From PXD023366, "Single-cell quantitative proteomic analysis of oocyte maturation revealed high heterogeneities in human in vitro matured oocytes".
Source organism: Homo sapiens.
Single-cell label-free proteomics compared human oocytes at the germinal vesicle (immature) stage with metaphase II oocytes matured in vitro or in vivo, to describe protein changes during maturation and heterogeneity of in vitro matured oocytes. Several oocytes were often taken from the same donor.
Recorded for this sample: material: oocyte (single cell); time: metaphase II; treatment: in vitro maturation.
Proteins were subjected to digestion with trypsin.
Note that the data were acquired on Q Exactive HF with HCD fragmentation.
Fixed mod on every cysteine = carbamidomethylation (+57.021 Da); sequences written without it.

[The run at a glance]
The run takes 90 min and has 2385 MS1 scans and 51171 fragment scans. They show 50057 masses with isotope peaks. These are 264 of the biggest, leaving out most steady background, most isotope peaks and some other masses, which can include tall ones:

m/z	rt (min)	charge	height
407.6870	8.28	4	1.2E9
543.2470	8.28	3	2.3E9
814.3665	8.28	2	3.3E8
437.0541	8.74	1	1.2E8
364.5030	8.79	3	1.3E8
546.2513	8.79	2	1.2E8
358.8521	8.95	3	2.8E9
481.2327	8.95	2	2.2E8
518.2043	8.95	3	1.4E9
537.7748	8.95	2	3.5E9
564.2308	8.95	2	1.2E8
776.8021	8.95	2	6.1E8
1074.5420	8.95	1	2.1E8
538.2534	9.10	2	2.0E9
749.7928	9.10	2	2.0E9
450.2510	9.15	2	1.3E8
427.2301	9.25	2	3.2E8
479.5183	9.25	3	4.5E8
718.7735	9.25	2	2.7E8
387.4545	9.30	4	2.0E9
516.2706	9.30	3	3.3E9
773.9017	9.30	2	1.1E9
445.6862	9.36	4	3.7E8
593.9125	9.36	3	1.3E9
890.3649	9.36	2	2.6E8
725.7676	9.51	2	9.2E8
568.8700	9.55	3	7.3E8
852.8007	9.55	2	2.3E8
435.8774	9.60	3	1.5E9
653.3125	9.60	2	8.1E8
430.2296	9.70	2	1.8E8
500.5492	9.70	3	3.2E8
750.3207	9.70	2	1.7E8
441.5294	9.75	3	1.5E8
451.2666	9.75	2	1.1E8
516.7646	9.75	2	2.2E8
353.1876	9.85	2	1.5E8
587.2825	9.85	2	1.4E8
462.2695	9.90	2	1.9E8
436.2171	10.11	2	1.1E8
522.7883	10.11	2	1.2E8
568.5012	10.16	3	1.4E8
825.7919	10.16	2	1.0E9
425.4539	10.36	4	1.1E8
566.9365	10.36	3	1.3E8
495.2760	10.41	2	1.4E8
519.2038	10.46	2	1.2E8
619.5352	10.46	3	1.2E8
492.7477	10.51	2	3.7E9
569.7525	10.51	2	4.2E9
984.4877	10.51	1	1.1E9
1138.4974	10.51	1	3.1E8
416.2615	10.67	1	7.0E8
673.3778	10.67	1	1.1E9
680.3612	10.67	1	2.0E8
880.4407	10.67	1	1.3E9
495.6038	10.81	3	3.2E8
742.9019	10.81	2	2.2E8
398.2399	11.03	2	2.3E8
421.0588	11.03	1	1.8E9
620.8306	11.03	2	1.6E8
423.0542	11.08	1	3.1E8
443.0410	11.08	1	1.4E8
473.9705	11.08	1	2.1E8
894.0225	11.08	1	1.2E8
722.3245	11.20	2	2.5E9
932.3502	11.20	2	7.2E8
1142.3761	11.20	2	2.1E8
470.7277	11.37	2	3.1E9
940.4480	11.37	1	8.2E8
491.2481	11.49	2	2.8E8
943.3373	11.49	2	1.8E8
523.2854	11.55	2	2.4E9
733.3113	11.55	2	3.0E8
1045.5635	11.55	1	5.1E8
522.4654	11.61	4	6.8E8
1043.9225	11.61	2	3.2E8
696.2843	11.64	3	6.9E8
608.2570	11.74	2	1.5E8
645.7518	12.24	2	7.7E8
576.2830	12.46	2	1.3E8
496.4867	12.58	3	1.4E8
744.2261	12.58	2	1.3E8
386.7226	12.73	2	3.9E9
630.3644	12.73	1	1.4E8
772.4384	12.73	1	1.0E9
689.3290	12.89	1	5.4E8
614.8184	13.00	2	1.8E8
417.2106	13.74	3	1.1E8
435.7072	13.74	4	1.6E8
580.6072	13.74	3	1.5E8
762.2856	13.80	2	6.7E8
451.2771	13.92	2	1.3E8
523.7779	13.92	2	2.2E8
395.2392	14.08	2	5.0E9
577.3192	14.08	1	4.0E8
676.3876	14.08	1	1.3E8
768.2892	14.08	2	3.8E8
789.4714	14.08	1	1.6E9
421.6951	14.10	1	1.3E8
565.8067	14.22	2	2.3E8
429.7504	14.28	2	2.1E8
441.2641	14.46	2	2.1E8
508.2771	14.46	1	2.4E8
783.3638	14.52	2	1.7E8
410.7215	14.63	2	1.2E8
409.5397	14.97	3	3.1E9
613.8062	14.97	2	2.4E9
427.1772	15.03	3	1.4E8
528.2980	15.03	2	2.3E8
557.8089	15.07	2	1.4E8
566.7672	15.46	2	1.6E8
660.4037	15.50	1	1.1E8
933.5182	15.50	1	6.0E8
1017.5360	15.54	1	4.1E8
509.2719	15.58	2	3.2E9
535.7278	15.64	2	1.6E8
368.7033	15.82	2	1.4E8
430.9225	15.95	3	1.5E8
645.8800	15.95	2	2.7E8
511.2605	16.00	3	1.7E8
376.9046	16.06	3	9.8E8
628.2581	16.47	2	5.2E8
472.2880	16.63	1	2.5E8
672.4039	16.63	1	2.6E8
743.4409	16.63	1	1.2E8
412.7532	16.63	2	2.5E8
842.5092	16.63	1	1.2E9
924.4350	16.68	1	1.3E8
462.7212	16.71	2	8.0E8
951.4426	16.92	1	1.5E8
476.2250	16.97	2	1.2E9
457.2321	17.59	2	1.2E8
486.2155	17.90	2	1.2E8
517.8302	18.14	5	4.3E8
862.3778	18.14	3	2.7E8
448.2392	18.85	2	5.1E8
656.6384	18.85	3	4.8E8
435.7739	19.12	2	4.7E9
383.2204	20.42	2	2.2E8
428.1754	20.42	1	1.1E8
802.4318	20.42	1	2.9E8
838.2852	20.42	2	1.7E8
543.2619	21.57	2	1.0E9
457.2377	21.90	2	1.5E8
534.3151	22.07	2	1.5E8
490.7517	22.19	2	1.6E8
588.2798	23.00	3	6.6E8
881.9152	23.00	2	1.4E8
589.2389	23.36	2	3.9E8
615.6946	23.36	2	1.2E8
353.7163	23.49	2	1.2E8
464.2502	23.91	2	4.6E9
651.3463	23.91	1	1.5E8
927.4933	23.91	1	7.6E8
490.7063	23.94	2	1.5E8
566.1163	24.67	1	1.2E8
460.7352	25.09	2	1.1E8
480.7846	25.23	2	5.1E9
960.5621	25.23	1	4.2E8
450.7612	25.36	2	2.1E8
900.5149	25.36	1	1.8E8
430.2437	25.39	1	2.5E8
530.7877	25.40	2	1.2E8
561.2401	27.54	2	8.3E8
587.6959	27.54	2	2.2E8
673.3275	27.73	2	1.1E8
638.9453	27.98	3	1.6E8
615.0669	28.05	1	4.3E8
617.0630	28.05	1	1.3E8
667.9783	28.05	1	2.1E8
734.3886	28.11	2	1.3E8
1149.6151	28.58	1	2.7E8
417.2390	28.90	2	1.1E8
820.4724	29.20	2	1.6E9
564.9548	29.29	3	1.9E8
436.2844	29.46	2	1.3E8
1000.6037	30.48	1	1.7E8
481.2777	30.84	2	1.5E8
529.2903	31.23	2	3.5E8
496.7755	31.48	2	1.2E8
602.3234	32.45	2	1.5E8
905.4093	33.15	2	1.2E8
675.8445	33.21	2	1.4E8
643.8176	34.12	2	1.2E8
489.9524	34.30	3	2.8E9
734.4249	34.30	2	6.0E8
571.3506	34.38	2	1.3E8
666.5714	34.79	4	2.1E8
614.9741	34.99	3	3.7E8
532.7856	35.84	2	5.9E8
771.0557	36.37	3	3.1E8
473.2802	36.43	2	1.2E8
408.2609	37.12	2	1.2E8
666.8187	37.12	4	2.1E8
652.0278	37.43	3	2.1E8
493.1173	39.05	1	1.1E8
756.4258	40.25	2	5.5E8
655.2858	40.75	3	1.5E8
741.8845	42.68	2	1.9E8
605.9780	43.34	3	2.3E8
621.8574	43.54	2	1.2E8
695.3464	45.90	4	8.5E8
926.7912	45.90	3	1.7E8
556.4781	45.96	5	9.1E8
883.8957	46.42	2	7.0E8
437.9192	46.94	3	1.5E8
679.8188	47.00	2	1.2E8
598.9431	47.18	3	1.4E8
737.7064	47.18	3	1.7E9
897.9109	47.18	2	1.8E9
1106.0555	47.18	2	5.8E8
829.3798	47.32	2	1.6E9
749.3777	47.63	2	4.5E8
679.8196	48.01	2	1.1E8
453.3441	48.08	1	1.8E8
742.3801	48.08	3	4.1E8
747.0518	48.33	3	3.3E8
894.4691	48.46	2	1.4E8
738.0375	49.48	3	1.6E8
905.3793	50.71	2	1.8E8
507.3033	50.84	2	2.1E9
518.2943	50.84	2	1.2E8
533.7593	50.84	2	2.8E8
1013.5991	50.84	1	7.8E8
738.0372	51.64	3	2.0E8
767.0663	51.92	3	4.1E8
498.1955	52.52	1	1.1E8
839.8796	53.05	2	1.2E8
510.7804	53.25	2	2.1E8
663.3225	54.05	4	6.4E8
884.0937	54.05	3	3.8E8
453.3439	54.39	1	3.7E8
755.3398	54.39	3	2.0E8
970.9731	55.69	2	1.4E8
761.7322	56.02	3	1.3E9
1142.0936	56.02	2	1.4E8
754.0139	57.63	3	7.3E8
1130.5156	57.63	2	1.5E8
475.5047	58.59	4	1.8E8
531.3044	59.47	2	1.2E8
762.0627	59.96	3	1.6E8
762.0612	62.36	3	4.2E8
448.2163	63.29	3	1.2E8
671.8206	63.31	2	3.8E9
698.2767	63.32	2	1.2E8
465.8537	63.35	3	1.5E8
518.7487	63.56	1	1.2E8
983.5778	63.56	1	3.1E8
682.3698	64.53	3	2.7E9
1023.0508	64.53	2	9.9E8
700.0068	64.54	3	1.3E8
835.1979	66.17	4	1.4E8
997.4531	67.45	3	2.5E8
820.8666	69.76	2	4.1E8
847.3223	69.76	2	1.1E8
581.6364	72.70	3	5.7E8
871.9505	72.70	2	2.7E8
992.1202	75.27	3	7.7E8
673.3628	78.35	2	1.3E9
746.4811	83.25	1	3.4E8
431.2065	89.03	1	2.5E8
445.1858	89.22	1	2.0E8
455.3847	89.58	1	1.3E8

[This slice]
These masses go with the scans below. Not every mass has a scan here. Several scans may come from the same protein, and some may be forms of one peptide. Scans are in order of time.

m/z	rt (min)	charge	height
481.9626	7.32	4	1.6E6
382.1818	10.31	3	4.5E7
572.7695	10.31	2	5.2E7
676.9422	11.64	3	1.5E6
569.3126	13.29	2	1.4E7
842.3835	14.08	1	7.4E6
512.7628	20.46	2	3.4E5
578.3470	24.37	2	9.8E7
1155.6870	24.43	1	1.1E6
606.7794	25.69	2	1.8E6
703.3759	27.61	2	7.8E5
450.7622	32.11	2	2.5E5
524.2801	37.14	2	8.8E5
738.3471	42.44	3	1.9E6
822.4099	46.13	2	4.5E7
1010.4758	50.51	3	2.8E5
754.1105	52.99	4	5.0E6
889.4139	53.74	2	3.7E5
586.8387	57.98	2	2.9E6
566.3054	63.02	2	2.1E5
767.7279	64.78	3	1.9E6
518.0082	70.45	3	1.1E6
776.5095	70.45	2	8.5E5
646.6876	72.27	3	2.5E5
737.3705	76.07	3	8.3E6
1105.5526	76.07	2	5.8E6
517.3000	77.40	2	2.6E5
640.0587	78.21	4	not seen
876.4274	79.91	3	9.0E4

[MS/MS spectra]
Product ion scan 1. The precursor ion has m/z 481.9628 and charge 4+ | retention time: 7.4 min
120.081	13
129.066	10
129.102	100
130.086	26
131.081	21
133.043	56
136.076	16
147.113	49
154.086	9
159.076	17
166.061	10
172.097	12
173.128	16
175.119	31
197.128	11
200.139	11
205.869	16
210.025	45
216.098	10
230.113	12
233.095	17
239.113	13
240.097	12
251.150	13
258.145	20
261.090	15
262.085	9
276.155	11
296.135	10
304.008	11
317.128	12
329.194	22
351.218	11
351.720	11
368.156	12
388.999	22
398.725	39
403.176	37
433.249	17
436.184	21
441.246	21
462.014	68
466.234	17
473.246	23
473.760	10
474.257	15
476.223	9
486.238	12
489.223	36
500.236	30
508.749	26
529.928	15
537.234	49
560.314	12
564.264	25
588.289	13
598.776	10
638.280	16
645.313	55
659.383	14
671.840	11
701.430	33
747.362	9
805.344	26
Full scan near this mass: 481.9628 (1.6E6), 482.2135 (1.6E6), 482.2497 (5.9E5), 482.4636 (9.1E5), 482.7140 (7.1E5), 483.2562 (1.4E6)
First choice: GTHTGERPYQCTTCEK
Estimated confidence: very strong
Next best: none
Protein: Zinc finger protein 840 (ZNF840P, A6NDX5)
Assigned peaks:
  129.10 y1-H2O
  130.09 y1-NH3
  131.08 a2
  133.04 imm. C(cam)
  136.08 imm. Y
  147.11 y1
  159.08 b2
  258.15 y2-H2O
  276.16 y2
  296.14 b3
  436.18 y3
  500.24 b9^2
  537.23 y4
  564.26 b10^2
  638.28 y5

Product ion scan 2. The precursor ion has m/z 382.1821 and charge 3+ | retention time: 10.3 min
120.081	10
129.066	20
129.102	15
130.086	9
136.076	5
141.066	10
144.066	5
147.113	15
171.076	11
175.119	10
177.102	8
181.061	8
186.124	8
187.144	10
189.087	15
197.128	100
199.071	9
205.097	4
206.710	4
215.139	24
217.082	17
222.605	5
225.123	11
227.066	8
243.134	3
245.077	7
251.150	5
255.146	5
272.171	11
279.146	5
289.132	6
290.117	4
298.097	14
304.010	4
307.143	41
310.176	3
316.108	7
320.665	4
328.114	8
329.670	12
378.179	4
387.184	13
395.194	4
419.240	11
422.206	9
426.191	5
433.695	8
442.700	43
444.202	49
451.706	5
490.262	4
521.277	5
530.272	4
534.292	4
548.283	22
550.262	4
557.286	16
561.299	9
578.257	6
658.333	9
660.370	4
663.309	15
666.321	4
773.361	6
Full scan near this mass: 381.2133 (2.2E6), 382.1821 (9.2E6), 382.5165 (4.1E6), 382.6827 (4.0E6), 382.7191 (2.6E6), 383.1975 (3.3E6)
First choice: ELEDTLHCK
Estimated confidence: very strong
Next best: none
Protein: NACHT, LRR and PYD domains-containing protein 13 (NLRP13, Q86W25)
Assigned peaks:
  129.10 y1-H2O
  130.09 y1-NH3
  147.11 y1
  215.14 a2
  222.61 y3^2
  225.12 b2-H2O
  243.13 b2
  279.15 y4^2
  289.13 y2-H2O
  290.12 y2-NH3
  307.14 y2
  320.67 y5-H2O^2
  329.67 y5^2
  378.18 y6-H2O^2
  387.18 y6^2
  426.19 y3-H2O
  442.70 y7-H2O^2
  444.20 y3
  451.71 y7^2
  557.29 y4
  658.33 y5
  773.36 y6

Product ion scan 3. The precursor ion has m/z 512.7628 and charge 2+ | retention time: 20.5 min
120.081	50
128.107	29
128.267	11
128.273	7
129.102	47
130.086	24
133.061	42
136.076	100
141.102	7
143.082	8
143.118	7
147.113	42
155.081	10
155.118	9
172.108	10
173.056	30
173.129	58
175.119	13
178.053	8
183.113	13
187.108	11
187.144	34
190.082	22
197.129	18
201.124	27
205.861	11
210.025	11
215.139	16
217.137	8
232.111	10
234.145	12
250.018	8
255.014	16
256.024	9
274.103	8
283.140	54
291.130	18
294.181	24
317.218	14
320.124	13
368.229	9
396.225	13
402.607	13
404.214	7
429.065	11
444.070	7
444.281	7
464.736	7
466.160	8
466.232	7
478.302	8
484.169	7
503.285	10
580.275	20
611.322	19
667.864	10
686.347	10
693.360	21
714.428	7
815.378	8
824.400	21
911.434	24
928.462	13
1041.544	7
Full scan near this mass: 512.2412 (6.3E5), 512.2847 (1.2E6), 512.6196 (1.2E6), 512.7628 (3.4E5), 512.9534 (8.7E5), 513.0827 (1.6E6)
First choice: LSMINTMSK
Estimated confidence: very strong
Next best: none
Protein: Endophilin-A1 (SH3GL2, Q99962)
Assigned peaks:
  129.10 y1-H2O
  130.09 y1-NH3
  147.11 y1
  173.13 a2
  183.11 b2-H2O
  201.12 b2
  234.15 y2
  466.23 y4
  580.28 y5
  693.36 y6
  824.40 y7
  911.43 y8

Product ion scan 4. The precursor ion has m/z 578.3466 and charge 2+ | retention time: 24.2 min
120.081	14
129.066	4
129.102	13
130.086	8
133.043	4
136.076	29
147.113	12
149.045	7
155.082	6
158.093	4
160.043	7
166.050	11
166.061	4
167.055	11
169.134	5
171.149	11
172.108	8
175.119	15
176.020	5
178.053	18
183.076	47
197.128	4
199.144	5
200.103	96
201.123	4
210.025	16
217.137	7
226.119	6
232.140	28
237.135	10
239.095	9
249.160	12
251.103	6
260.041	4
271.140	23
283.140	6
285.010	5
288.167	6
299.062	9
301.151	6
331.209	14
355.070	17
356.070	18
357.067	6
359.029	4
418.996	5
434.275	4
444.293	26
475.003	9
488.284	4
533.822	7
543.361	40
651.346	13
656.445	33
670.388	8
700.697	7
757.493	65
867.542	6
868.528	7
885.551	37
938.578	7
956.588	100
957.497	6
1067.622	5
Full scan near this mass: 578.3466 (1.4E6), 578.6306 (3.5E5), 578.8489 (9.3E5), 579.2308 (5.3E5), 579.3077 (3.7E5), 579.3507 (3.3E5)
First choice: AQAQTIVLVGR
Estimated confidence: very strong
Next best: none
Protein: NACHT, LRR and PYD domains-containing protein 13 (NLRP13, Q86W25)
Assigned peaks:
  158.09 y1-NH3
  172.11 a2
  175.12 y1
  183.08 b2-NH3
  200.10 b2
  232.14 y2
  271.14 b3
  283.14 int(AQT-H2O)
  301.15 int(AQT)
  331.21 y3
  434.28 y8-H2O^2
  444.29 y4
  533.82 y10-H2O^2
  543.36 y5
  656.45 y6
  757.49 y7
  867.54 y8-H2O
  868.53 y8-NH3
  885.55 y8
  938.58 y9-H2O
  956.59 y9
  1067.62 y10-NH3

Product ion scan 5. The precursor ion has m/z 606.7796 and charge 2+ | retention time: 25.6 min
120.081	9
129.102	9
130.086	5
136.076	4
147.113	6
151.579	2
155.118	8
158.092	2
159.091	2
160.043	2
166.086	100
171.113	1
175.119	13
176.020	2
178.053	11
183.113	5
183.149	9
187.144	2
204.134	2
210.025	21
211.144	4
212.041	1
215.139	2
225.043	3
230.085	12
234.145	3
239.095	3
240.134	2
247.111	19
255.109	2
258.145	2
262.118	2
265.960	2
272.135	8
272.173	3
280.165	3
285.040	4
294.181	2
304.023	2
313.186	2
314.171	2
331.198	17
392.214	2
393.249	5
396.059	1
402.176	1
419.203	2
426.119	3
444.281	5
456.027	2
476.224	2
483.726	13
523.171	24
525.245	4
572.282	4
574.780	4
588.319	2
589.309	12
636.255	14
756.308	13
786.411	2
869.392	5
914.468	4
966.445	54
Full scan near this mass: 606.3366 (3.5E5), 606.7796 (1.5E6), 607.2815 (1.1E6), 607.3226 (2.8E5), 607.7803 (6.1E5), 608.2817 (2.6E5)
First choice: KEM[Oxidation]AINDCSK selected as M+1
Estimated confidence: moderate
Next best: none
Protein: Tetratricopeptide repeat protein 1 (TTC1, Q99614), if the peptide is right
Assigned peaks:
  129.10 y1-H2O
  130.09 y1-NH3
  147.11 y1
  234.15 y2
  240.13 b2-H2O
  258.15 b2

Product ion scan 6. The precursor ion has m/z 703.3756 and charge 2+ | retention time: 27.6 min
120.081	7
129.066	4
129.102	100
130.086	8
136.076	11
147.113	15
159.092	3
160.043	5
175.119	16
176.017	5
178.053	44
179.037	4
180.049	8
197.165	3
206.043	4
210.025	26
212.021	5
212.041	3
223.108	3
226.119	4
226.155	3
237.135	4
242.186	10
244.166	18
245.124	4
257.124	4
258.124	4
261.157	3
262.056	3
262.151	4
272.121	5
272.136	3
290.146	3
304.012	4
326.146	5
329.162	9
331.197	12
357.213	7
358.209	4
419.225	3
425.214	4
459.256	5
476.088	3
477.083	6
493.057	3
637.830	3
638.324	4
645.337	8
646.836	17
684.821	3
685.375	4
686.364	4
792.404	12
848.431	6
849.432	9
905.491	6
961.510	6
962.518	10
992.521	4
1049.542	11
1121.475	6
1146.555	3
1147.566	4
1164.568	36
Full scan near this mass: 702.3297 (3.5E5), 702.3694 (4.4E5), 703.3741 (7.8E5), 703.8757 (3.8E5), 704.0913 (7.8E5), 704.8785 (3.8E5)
First choice: LKDGSLFWQSPK
Estimated confidence: very strong
Next best: none
Protein: Ubiquitin-like modifier-activating enzyme 6 (UBA6, A0AVT1)
Assigned peaks:
  120.08 imm. F
  129.10 y1-H2O
  130.09 y1-NH3
  147.11 y1
  159.09 imm. W
  226.16 y2-H2O
  242.19 b2
  244.17 y2
  331.20 y3
  357.21 b3
  459.26 y4
  637.83 y11-H2O^2
  638.32 y11-NH3^2
  645.34 y5
  646.84 y11^2
  792.40 y6
  905.49 y7
  992.52 y8
  1049.54 y9
  1146.56 y10-H2O
  1147.57 y10-H2O 13C
  1164.57 y10
Probable co-eluting peptide: AGQSVIGLQMGTNK (2+, m/z 702.37): b2 129.07, b3 257.12, y2 261.16, y4 419.23, y8 848.43, y9 961.51

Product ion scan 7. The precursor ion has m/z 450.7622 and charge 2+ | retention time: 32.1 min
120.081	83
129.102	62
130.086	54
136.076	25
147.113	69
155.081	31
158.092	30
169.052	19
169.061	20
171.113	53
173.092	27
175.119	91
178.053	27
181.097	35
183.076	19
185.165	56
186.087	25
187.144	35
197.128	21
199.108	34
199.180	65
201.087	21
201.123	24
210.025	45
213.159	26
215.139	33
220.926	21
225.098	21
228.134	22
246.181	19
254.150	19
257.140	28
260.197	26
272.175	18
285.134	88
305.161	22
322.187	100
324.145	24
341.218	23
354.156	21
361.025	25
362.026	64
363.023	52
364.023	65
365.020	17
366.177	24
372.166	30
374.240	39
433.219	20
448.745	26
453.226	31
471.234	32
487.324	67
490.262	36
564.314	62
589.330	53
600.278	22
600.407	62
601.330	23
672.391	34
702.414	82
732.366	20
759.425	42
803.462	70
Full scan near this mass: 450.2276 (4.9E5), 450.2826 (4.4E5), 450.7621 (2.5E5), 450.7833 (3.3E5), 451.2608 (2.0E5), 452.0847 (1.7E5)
First choice: EVQGLQVK
Estimated confidence: strong
Next best: NADLQVLK [very weak]
Different peptides fit this precursor.
Protein: DNA endonuclease RBBP8 (RBBP8, Q99708)
Assigned peaks (best match):
  129.10 y1-H2O
  130.09 y1-NH3
  147.11 y1
  201.12 a2
  246.18 y2
  374.24 y3
  487.32 y4

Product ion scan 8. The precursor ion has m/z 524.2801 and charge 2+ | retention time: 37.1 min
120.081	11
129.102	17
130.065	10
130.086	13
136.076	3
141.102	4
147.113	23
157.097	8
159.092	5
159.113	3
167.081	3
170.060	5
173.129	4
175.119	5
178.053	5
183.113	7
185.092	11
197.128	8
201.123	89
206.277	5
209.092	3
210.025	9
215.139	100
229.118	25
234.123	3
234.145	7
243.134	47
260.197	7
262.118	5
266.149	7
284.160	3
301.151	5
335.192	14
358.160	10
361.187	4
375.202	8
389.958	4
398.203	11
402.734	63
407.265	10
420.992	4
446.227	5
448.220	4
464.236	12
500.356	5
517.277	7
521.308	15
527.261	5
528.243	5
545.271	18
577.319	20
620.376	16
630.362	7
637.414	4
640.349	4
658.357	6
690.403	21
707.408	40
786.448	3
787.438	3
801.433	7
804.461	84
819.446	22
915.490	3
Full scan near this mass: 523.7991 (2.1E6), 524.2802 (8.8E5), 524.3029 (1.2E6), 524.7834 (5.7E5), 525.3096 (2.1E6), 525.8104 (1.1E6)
First choice: DLEILETSK
Estimated confidence: strong
Next best: none
Protein: NACHT, LRR and PYD domains-containing protein 13 (NLRP13, Q86W25)
Assigned peaks:
  129.10 y1-H2O
  130.09 y1-NH3
  147.11 y1
  201.12 a2
  229.12 b2
  234.15 y2
  335.19 y3
  358.16 b3
  446.23 y4-H2O
  464.24 y4
  577.32 y5
  690.40 y6
  801.43 y7-H2O
  819.45 y7
Probable co-eluting peptide: IEPSVNFLK (2+, m/z 523.80): b2 243.13, y2 260.20, y3 407.27, y4 521.31, y5 620.38, y6 707.41, y7 804.46

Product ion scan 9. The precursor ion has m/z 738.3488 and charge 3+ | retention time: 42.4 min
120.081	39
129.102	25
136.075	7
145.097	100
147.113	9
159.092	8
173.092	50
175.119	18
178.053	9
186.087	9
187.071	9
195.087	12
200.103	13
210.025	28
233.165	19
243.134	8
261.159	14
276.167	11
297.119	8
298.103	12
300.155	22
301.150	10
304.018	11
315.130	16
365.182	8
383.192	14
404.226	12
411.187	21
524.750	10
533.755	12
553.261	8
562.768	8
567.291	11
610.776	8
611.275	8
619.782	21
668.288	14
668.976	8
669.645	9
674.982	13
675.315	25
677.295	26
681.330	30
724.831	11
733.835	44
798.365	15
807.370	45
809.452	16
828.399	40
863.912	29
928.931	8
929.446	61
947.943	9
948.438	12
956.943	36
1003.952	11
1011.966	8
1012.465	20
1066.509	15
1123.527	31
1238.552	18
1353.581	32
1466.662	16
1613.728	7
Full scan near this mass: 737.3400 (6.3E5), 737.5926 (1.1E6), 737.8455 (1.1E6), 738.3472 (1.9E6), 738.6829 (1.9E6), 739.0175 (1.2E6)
First choice: TAQGELFLDDGHTFNYQTR
Estimated confidence: very strong
Next best: none
Protein: Neutral alpha-glucosidase AB (GANAB, Q14697)
Assigned peaks:
  120.08 imm. F
  136.08 imm. Y
  145.10 a2
  173.09 b2
  175.12 y1
  186.09 int(QG)
  187.07 int(GE)
  195.09 int(GH)
  200.10 int(AQ)
  233.17 int(LF-CO)
  243.13 int(EL)
  261.16 int(LF)
  276.17 y2
  297.12 int(QGE-H2O)
  300.16 int(GEL)
  301.15 b3
  315.13 int(QGE)
  404.23 y3
  524.75 y8-H2O^2
  533.76 y8^2
  553.26 y9-H2O^2
  567.29 y4
  610.78 y10-H2O^2
  611.28 y10-H2O^2 13C
  619.78 y10^2
  668.29 y11-H2O^2
  677.30 y11^2
  681.33 y5
  724.83 y12-H2O^2
  733.84 y12^2
  798.37 y13-H2O^2
  807.37 y13^2
  828.40 y6
  863.91 y14^2
  929.45 y7
  947.94 y16-H2O^2
  948.44 y16-NH3^2
  956.94 y16^2
  1011.97 y17-H2O^2
  1012.47 y17-NH3^2
  1066.51 y8
  1123.53 y9
  1238.55 y10
  1353.58 y11
  1466.66 y12
  1613.73 y13

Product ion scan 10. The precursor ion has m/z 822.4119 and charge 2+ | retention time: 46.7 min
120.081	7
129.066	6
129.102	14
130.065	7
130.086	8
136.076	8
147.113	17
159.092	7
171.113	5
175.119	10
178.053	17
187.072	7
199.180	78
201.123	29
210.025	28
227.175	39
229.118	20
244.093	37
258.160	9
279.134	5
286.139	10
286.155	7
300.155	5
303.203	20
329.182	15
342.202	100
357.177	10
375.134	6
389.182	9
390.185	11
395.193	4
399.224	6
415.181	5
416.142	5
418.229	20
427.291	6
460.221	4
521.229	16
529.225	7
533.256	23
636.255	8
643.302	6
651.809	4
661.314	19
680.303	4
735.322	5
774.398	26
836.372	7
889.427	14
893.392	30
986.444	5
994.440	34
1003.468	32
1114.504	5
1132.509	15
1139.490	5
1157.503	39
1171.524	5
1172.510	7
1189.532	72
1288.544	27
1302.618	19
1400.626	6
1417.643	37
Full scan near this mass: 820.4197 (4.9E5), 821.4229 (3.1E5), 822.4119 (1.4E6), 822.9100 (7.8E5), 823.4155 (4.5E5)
First choice: ILDLGENDLQDDGVK
Estimated confidence: very strong
Next best: none
Protein: NACHT, LRR and PYD domains-containing protein 13 (NLRP13, Q86W25)
Assigned peaks:
  129.10 y1-H2O
  130.09 y1-NH3
  147.11 y1
  171.11 int(LG)
  187.07 int(GE)
  199.18 a2
  201.12 int(LD-CO)
  227.18 b2
  229.12 int(LD)
  244.09 int(EN)
  286.14 int(DLG)
  300.16 int(LGE)
  303.20 y3
  342.20 b3
  357.18 int(DLQ)
  399.22 int(LDLG)
  415.18 int(DLGE)
  416.14 int(GEND)
  418.23 y4
  533.26 y5
  643.30 y6-H2O
  651.81 y12^2
  661.31 y6
  774.40 y7
  889.43 y8
  986.44 y9-NH3
  1003.47 y9
  1114.50 y10-H2O
  1132.51 y10
  1171.52 y11-H2O
  1172.51 y11-NH3
  1189.53 y11
  1302.62 y12
  1400.63 y13-NH3
  1417.64 y13

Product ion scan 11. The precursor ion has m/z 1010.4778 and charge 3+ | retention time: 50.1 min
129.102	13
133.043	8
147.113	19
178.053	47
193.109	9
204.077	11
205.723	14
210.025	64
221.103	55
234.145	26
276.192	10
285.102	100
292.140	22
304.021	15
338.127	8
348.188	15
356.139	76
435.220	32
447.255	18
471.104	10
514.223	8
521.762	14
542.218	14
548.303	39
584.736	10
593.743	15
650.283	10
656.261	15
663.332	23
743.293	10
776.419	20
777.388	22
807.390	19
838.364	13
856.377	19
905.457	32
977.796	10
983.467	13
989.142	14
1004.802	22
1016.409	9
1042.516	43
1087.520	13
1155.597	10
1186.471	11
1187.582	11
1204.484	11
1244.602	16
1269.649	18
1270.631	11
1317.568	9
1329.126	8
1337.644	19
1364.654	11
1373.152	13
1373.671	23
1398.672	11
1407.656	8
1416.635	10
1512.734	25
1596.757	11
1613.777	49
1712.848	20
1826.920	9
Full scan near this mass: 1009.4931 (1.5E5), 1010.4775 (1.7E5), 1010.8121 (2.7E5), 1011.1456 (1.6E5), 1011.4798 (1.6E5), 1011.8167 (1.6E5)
First choice: M[Oxidation]HAWNSICSTLVTNENLHELDLSNSK
Estimated confidence: very strong
Next best: none
Protein: NACHT, LRR and PYD domains-containing protein 13 (NLRP13, Q86W25)
Assigned peaks:
  129.10 y1-H2O
  133.04 imm. C(cam)
  147.11 y1
  221.10 b2-CH4SO
  234.15 y2
  285.10 b2
  292.14 b3-CH4SO
  338.13 b3-H2O
  348.19 y3
  356.14 b3
  435.22 y4
  514.22 a4
  521.76 y9^2
  542.22 b4
  548.30 y5
  593.74 b10-H2O^2
  650.28 b11-H2O^2
  656.26 b5
  663.33 y6
  743.29 b6
  776.42 y7
  807.39 y14^2
  838.36 b7-H2O
  856.38 b7
  905.46 y8
  989.14 p-CH4SO^3
  1004.80 p-NH3^3
  1016.41 b8
  1042.52 y9
  1087.52 y19^2
  1155.60 y10
  1186.47 b10-H2O
  1187.58 y21^2
  1204.48 b10
  1244.60 y22^2
  1269.65 y11
  1317.57 b11
  1329.13 y23-NH3^2
  1337.64 y23^2
  1364.65 y24-NH3^2
  1373.15 y24^2
  1416.64 b12
  1512.73 y13
  1596.76 y14-NH3
  1613.78 y14
  1712.85 y15

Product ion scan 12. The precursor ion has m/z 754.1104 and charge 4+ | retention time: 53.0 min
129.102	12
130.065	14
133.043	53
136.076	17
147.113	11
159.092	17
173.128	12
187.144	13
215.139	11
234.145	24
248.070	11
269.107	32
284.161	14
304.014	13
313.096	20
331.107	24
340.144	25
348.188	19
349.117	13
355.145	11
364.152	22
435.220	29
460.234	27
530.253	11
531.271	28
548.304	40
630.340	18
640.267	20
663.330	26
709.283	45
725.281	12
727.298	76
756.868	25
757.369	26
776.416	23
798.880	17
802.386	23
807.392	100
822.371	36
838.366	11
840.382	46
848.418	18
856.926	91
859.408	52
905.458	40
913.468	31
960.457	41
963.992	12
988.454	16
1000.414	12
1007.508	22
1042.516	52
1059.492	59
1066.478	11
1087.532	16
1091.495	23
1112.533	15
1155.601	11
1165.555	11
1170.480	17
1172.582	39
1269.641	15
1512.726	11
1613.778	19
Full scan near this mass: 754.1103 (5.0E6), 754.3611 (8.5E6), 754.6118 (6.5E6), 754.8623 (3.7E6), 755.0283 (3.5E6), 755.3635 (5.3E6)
Relative to scan 11, this peptide measures about 16.00 Da lighter. Recurring here: that scan's y8, y9, y10, y11, y13, y14, y14^2 and y19^2. Shifted by that mass: that scan's b2 to 269.11, b3 to 340.14, b5 to 640.27, b6 to 727.30, b7 to 840.38.
First choice: MHAWNSICSTLVTNENLHELDLSNSK
Estimated confidence: very strong
Next best: none
Protein: NACHT, LRR and PYD domains-containing protein 13 (NLRP13, Q86W25)
Assigned peaks:
  129.10 y1-H2O
  133.04 imm. C(cam)
  147.11 y1
  159.09 imm. W
  187.14 int(TL-CO)
  215.14 int(TL)
  234.15 y2
  248.07 int(CS)
  269.11 b2
  331.11 int(CST-H2O)
  340.14 b3
  348.19 y3
  349.12 int(CST)
  355.15 b6-H2O^2
  364.15 b6^2
  435.22 y4
  548.30 y5
  640.27 b5
  663.33 y6
  709.28 b6-H2O
  727.30 b6
  756.87 y13^2
  757.37 y13^2 13C
  776.42 y7
  798.88 y14-NH3^2
  807.39 y14^2
  822.37 b7-H2O
  840.38 b7
  848.42 y15-NH3^2
  856.93 y15^2
  905.46 y8
  913.47 y16^2
  963.99 y17^2
  1000.41 b8
  1007.51 y18^2
  1042.52 y9
  1087.53 y19^2
  1155.60 y10
  1170.48 b10-H2O
  1269.64 y11
  1512.73 y13
  1613.78 y14

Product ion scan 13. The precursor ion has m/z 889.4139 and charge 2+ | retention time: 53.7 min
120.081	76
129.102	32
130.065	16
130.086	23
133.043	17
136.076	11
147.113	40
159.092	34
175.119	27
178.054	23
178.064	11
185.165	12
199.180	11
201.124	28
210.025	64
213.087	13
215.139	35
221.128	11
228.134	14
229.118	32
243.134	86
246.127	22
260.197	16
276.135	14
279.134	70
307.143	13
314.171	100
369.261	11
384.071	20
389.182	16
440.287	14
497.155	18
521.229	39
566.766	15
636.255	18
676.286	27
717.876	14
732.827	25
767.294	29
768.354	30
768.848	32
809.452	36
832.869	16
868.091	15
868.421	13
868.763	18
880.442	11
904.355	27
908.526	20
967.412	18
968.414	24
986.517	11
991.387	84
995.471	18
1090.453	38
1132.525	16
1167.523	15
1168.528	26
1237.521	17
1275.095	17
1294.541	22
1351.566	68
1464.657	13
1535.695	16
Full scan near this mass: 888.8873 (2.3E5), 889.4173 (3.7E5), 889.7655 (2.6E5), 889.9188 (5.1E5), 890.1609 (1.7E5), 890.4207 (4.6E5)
First choice: IEALGGFVSHMDCWR
Estimated confidence: very strong
Next best: none
Protein: Protein phosphatase 1F (PPM1F, P49593)
Assigned peaks:
  120.08 imm. F
  133.04 imm. C(cam)
  159.09 imm. W
  175.12 y1
  215.14 a2
  228.13 int(LGG)
  243.13 b2
  314.17 b3
  521.23 y3
  636.26 y4
  676.29 y11^2
  732.83 y12^2
  767.29 y5
  768.35 y13^2
  832.87 y14^2
  904.36 y6
  991.39 y7
  1090.45 y8
  1237.52 y9
  1294.54 y10
  1351.57 y11
  1464.66 y12
  1535.70 y13

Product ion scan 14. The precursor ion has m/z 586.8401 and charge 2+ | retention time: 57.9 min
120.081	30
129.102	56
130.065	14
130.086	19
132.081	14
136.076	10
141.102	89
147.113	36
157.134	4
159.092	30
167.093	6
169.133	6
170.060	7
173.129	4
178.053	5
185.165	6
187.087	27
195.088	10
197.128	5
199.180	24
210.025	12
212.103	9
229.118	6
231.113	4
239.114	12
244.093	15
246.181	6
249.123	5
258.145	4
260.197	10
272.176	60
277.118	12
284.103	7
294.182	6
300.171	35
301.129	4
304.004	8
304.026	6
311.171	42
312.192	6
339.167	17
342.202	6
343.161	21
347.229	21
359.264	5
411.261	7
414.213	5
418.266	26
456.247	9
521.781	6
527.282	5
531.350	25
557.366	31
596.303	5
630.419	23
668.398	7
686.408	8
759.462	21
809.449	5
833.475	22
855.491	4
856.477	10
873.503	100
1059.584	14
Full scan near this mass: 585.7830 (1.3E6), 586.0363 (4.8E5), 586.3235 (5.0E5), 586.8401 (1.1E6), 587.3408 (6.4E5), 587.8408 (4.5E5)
First choice: LWNEVLASLK
Estimated confidence: very strong
Next best: none
Protein: E3 ubiquitin-protein ligase UHRF1 (UHRF1, Q96T88)
Assigned peaks:
  129.10 y1-H2O
  130.09 y1-NH3
  147.11 y1
  159.09 imm. W
  229.12 int(EV)
  244.09 int(NE)
  260.20 y2
  272.18 a2
  300.17 b2
  301.13 int(WN)
  342.20 int(EVL)
  343.16 int(NEV)
  347.23 y3
  414.21 b3
  418.27 y4
  456.25 int(NEVL)
  521.78 y9-NH3^2
  531.35 y5
  630.42 y6
  759.46 y7
  855.49 y8-H2O
  856.48 y8-NH3
  873.50 y8
  1059.58 y9

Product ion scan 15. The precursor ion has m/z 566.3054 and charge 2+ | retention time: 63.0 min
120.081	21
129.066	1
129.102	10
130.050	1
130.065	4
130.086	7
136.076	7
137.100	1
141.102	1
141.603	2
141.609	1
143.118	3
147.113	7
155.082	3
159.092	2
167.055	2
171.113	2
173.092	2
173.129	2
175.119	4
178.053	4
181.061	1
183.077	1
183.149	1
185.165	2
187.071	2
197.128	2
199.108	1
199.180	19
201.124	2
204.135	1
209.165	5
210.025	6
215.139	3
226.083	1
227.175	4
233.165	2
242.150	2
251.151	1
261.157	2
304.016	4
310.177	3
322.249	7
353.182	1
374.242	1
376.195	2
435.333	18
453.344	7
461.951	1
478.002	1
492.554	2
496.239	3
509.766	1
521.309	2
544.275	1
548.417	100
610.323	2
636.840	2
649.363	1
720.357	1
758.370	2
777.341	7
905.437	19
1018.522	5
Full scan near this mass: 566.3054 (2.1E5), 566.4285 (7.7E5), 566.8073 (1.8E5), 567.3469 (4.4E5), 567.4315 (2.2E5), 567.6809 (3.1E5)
First choice: IIFVDEVFK and a sodium ion in place of a proton (+21.982 Da), position not fixed by the fragments
Estimated confidence: strong
Next best: none
Protein: E3 ubiquitin-protein ligase UHRF1 (UHRF1, Q96T88)
Assigned peaks:
  120.08 imm. F
  129.10 y1-H2O
  130.09 y1-NH3
  147.11 y1
  199.18 a2
  209.17 b2-H2O
  227.18 b2
  374.24 b3
  509.77 y8^2
  544.28 y4
  758.37 y6
  905.44 y7
  1018.52 y8

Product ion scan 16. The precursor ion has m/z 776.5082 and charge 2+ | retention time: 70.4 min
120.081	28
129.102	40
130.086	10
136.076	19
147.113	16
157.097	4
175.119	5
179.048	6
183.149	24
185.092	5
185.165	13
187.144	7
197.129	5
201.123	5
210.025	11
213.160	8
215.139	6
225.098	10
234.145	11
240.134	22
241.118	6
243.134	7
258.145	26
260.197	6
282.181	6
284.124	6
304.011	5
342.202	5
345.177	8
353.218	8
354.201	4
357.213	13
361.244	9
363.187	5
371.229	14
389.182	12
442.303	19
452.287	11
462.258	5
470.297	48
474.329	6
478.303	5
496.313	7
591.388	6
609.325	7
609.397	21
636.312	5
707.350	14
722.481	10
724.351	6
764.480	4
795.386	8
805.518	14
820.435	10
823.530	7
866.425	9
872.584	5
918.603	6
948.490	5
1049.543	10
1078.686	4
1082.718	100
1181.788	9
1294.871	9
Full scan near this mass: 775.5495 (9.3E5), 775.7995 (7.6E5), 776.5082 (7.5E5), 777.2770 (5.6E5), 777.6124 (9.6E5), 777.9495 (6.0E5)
First choice: KELVPLATLLITIK
Estimated confidence: very strong
Next best: none
Protein: NACHT, LRR and PYD domains-containing protein 13 (NLRP13, Q86W25)
Assigned peaks:
  129.10 y1-H2O
  130.09 y1-NH3
  147.11 y1
  185.17 int(LV-CO)
  187.14 int(TL-CO)
  197.13 int(VP)
  213.16 int(LV)
  215.14 int(TL)
  240.13 b2-H2O
  241.12 b2-NH3
  243.13 int(EL)
  258.15 b2
  260.20 y2
  282.18 int(PLA)
  342.20 int(ELV)
  353.22 b3-H2O
  354.20 b3-NH3
  361.24 y3
  371.23 b3
  442.30 a4
  452.29 b4-H2O
  470.30 b4
  474.33 y4
  496.31 int(PLATL)
  609.40 int(PLATLL)
  872.58 y8
  1078.69 b10
  1082.72 y10
  1181.79 y11
  1294.87 y12

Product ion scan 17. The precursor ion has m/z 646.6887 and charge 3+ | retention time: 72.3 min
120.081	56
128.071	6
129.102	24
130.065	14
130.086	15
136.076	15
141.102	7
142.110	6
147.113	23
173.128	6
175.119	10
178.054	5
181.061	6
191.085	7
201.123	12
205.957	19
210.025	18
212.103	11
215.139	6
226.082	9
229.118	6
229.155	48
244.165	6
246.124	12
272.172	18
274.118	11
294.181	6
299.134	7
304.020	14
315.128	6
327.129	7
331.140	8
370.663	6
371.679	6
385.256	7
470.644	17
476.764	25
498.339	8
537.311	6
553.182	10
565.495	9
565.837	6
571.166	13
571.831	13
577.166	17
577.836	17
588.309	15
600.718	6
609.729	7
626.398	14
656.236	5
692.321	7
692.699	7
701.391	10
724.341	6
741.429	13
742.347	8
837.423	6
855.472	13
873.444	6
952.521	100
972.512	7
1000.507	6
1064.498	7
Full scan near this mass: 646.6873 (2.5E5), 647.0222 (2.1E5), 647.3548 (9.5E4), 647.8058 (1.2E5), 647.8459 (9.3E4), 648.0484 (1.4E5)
First choice: SWGVATASLIPNDQLLPR
Estimated confidence: very strong
Next best: none
Protein: Caprin-2 (CAPRIN2, Q6IMN6)
Assigned peaks:
  175.12 y1
  246.12 a2
  272.17 y2
  274.12 b2
  327.13 int(PND)
  331.14 b3
  385.26 y3
  476.76 y8^2
  498.34 y4
  626.40 y5
  741.43 y6
  742.35 b8-H2O
  855.47 y7
  873.44 b9
  952.52 y8

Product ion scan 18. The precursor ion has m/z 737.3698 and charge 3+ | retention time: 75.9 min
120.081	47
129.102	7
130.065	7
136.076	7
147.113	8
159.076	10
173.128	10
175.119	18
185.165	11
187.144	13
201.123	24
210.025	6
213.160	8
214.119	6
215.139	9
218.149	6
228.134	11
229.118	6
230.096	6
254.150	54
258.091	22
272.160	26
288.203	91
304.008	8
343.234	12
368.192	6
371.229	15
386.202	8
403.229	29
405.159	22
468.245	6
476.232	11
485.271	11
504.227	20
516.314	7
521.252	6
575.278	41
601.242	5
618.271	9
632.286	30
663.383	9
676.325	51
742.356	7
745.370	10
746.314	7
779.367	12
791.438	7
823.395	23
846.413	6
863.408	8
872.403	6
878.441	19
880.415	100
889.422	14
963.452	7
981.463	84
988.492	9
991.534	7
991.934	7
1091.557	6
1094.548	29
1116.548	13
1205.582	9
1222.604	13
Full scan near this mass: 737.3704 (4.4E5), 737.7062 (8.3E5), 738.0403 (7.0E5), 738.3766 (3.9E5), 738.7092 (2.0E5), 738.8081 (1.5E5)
First choice: ASLVNPCFVQITGFTGDDLR
Estimated confidence: very strong
Next best: none
Protein: NACHT, LRR and PYD domains-containing protein 13 (NLRP13, Q86W25)
Assigned peaks:
  120.08 imm. F
  159.08 b2
  173.13 int(SL-CO)
  175.12 y1
  185.17 int(LV-CO)
  187.14 int(IT-CO)
  201.12 int(SL)
  213.16 int(LV)
  214.12 int(VN)
  215.14 int(IT)
  228.13 int(VQ)
  229.12 int(DL)
  230.10 int(PC-CO)
  254.15 b3-H2O
  258.09 int(PC)
  272.16 b3
  288.20 y2
  343.23 a4
  371.23 b4
  386.20 y3-NH3
  403.23 y3
  405.16 int(PCF)
  468.25 b5-NH3
  485.27 b5
  504.23 int(PCFV)
  575.28 y5
  632.29 int(PCFVQ)
  676.33 y6
  742.36 b7
  745.37 int(PCFVQI)
  823.40 y7
  872.40 b8-NH3
  880.42 y8
  889.42 b8
  963.45 y9-H2O
  981.46 y9
  988.49 b9
  1094.55 y10
  1116.55 b10
  1205.58 y11-NH3
  1222.60 y11

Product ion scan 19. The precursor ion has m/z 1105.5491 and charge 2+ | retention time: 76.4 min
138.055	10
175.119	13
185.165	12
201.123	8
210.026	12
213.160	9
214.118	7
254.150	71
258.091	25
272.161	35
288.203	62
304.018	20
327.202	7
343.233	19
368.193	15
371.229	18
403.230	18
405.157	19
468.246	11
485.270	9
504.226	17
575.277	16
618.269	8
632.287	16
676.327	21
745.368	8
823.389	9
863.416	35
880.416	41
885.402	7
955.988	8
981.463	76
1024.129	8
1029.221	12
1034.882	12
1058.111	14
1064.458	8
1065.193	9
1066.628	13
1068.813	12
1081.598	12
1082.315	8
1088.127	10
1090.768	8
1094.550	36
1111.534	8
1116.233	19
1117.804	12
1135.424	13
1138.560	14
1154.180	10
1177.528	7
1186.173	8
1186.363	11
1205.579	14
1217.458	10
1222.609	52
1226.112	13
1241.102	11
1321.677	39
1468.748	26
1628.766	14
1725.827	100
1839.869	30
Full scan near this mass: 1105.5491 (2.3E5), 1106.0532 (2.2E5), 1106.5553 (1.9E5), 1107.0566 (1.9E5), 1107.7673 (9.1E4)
The same neutral mass as scan 18, in a different charge state and at about the same time. Recurring here: scan 18's y3, y5, y6, y7, y8, y9, y10 and y11.
First choice: ASLVNPCFVQITGFTGDDLR
Estimated confidence: very strong
Next best: none
Protein: NACHT, LRR and PYD domains-containing protein 13 (NLRP13, Q86W25)
Assigned peaks:
  175.12 y1
  185.17 int(LV-CO)
  201.12 int(SL)
  213.16 int(LV)
  214.12 int(VN)
  254.15 b3-H2O
  258.09 int(PC)
  272.16 b3
  288.20 y2
  327.20 int(LVN)
  343.23 a4
  371.23 b4
  403.23 y3
  405.16 int(PCF)
  468.25 b5-NH3
  485.27 b5
  504.23 int(PCFV)
  575.28 y5
  632.29 int(PCFVQ)
  676.33 y6
  745.37 int(PCFVQI)
  823.39 y7
  863.42 y15^2
  880.42 y8
  981.46 y9
  1094.55 y10
  1205.58 y11-NH3
  1222.61 y11
  1321.68 y12
  1468.75 y13
  1628.77 y14
  1725.83 y15
  1839.87 y16

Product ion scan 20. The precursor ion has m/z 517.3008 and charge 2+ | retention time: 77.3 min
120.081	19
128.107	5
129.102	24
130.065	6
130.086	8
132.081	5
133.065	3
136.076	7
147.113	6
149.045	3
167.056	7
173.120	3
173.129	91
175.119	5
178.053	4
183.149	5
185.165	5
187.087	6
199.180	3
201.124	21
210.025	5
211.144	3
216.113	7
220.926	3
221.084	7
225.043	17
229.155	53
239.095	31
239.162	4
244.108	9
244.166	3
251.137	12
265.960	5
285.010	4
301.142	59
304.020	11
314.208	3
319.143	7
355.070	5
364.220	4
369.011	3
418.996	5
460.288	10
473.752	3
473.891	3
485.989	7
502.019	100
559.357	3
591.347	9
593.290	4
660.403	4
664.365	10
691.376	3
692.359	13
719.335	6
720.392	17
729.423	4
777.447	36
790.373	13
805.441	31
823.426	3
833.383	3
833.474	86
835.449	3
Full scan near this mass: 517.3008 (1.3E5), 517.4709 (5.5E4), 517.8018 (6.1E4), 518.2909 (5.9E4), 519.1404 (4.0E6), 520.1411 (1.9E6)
First choice: TVLEQVLPI with a sodium ion in place of a proton (+21.982 Da); the site is not settled
Estimated confidence: strong
Next best: none
Protein: DnaJ homolog subfamily B member 1 (DNAJB1, P25685)
Assigned peaks:
  173.13 a2
  201.12 b2
  211.14 y2-H2O
  229.16 y2
  314.21 b3
  593.29 b5
  664.37 a6
  692.36 b6
  720.39 y6
  777.45 a7
  805.44 b7
  833.47 y7

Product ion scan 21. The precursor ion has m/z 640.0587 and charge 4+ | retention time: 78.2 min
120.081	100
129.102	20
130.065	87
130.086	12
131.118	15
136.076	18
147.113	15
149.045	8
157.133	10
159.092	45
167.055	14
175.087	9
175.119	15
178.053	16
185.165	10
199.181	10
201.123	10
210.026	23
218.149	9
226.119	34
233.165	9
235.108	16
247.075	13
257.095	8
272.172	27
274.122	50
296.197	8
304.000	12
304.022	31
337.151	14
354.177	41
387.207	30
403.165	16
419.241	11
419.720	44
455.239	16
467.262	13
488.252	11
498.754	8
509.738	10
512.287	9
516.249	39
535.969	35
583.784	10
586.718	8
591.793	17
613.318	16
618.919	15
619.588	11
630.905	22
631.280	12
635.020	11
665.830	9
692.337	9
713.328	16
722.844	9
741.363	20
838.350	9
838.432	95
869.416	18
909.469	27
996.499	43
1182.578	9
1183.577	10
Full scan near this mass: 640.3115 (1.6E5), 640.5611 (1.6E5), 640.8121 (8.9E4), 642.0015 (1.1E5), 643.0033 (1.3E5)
First choice: LCLEPQQLMDFWSAPQGHFPR
Estimated confidence: very strong
Next best: none
Protein: NACHT, LRR and PYD domains-containing protein 13 (NLRP13, Q86W25)
Assigned peaks:
  120.08 imm. F
  159.09 imm. W
  175.12 y1
  226.12 int(PQ)
  247.08 int(MD)
  272.17 y2
  274.12 b2
  354.18 int(PQQ)
  387.21 b3
  403.17 int(CLE)
  419.24 y3
  419.72 y7^2
  455.24 y8^2
  467.26 int(PQQL)
  488.25 a4
  498.75 y9^2
  516.25 b4
  591.79 y10^2
  613.32 y5
  713.33 int(PQQLMD)
  722.84 y12^2
  741.36 b6
  838.43 y7
  869.42 b7
  909.47 y8
  996.50 y9
  1182.58 y10
  1183.58 y10 13C

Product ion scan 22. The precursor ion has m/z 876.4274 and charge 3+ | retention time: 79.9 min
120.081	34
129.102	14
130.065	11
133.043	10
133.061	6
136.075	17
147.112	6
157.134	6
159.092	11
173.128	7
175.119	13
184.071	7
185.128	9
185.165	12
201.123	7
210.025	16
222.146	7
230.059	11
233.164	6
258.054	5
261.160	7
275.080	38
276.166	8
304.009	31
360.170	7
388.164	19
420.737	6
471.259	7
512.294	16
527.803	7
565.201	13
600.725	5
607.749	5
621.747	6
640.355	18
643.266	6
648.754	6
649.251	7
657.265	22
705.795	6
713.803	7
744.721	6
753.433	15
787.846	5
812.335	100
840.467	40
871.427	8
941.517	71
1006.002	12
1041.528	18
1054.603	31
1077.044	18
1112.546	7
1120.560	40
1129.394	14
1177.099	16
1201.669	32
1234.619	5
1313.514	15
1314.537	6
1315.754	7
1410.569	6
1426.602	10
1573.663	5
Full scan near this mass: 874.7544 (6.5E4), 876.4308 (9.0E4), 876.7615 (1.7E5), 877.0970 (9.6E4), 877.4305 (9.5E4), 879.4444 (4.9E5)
First choice: CNLSAASCQDLALFLTSIQHVTR, carrying a sodium ion in place of a proton (+21.982 Da) at an undetermined site
Estimated confidence: strong
Next best: none
Protein: NACHT, LRR and PYD domains-containing protein 13 (NLRP13, Q86W25)
Assigned peaks:
  120.08 imm. F
  133.04 a1
  157.13 int(LA-CO)
  173.13 int(LS-CO)
  175.12 y1
  185.13 int(LA)
  201.12 int(LS)
  233.16 int(LF-CO)
  258.05 b2-NH3
  261.16 int(LF)
  275.08 b2
  276.17 y2
  360.17 a3
  388.16 b3
  420.74 y7^2
  471.26 y8^2
  512.29 y4
  527.80 y9^2
  640.36 y5
  753.43 y6
  840.47 y7
  941.52 y8
  1006.00 y17^2
  1041.53 y18^2
  1054.60 y9
  1077.04 y19^2
  1120.56 y20^2
  1129.39 b10
  1177.10 y21^2
  1201.67 y10
  1313.51 b12
  1426.60 b13
  1573.66 b14

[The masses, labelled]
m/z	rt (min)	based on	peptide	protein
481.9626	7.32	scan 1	GTHTGERPYQCTTCEK	ZNF840P
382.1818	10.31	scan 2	ELEDTLHCK	NLRP13
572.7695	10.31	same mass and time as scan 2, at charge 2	ELEDTLHCK	NLRP13
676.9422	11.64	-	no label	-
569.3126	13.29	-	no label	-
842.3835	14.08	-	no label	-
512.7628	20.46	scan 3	LSMINTMSK	SH3GL2
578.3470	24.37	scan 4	AQAQTIVLVGR	NLRP13
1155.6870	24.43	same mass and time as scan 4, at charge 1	AQAQTIVLVGR	NLRP13
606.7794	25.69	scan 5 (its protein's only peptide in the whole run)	KEM[Oxidation]AINDCSK selected as M+1 (uncertain)	TTC1, if the peptide is right (rests on one peptide)
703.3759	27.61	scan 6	LKDGSLFWQSPK	UBA6
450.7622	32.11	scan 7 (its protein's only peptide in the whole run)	EVQGLQVK	RBBP8 (rests on one peptide)
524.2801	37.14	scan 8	DLEILETSK	NLRP13
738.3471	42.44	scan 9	TAQGELFLDDGHTFNYQTR	GANAB
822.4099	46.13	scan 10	ILDLGENDLQDDGVK	NLRP13
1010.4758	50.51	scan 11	M[Oxidation]HAWNSICSTLVTNENLHELDLSNSK	NLRP13
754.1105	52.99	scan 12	MHAWNSICSTLVTNENLHELDLSNSK	NLRP13
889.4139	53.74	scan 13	IEALGGFVSHMDCWR	PPM1F
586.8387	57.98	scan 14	LWNEVLASLK	UHRF1
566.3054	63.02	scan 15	IIFVDEVFK with a sodium ion in place of a proton (+21.982 Da) (unlocalised)	UHRF1
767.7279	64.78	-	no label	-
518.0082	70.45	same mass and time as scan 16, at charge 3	KELVPLATLLITIK	NLRP13
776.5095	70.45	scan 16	KELVPLATLLITIK	NLRP13
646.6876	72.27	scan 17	SWGVATASLIPNDQLLPR	CAPRIN2
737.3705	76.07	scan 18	ASLVNPCFVQITGFTGDDLR	NLRP13
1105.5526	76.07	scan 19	ASLVNPCFVQITGFTGDDLR	NLRP13
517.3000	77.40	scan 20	TVLEQVLPI + a sodium ion in place of a proton (+21.982 Da) (site open)	DNAJB1
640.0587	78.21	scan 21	LCLEPQQLMDFWSAPQGHFPR	NLRP13
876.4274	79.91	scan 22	CNLSAASCQDLALFLTSIQHVTR with a sodium ion in place of a proton (+21.982 Da) (unlocalised)	NLRP13

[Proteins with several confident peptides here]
- Scans 2, 4, 8, 10, 11, 12, 16, 18, 19, 21 and 22: 9 peptides of NACHT, LRR and PYD domains-containing protein 13 (NLRP13, Q86W25). These scans cover residues 34-54, 226-236, 351-364, 373-392, 599-607, 699-707, 712-737, 820-842 and 956-970 of its 1043 residues.
- Scans 14 and 15: 2 peptides of E3 ubiquitin-protein ligase UHRF1 (UHRF1, Q96T88). These scans cover residues 271-279 and 693-702 of its 793 residues.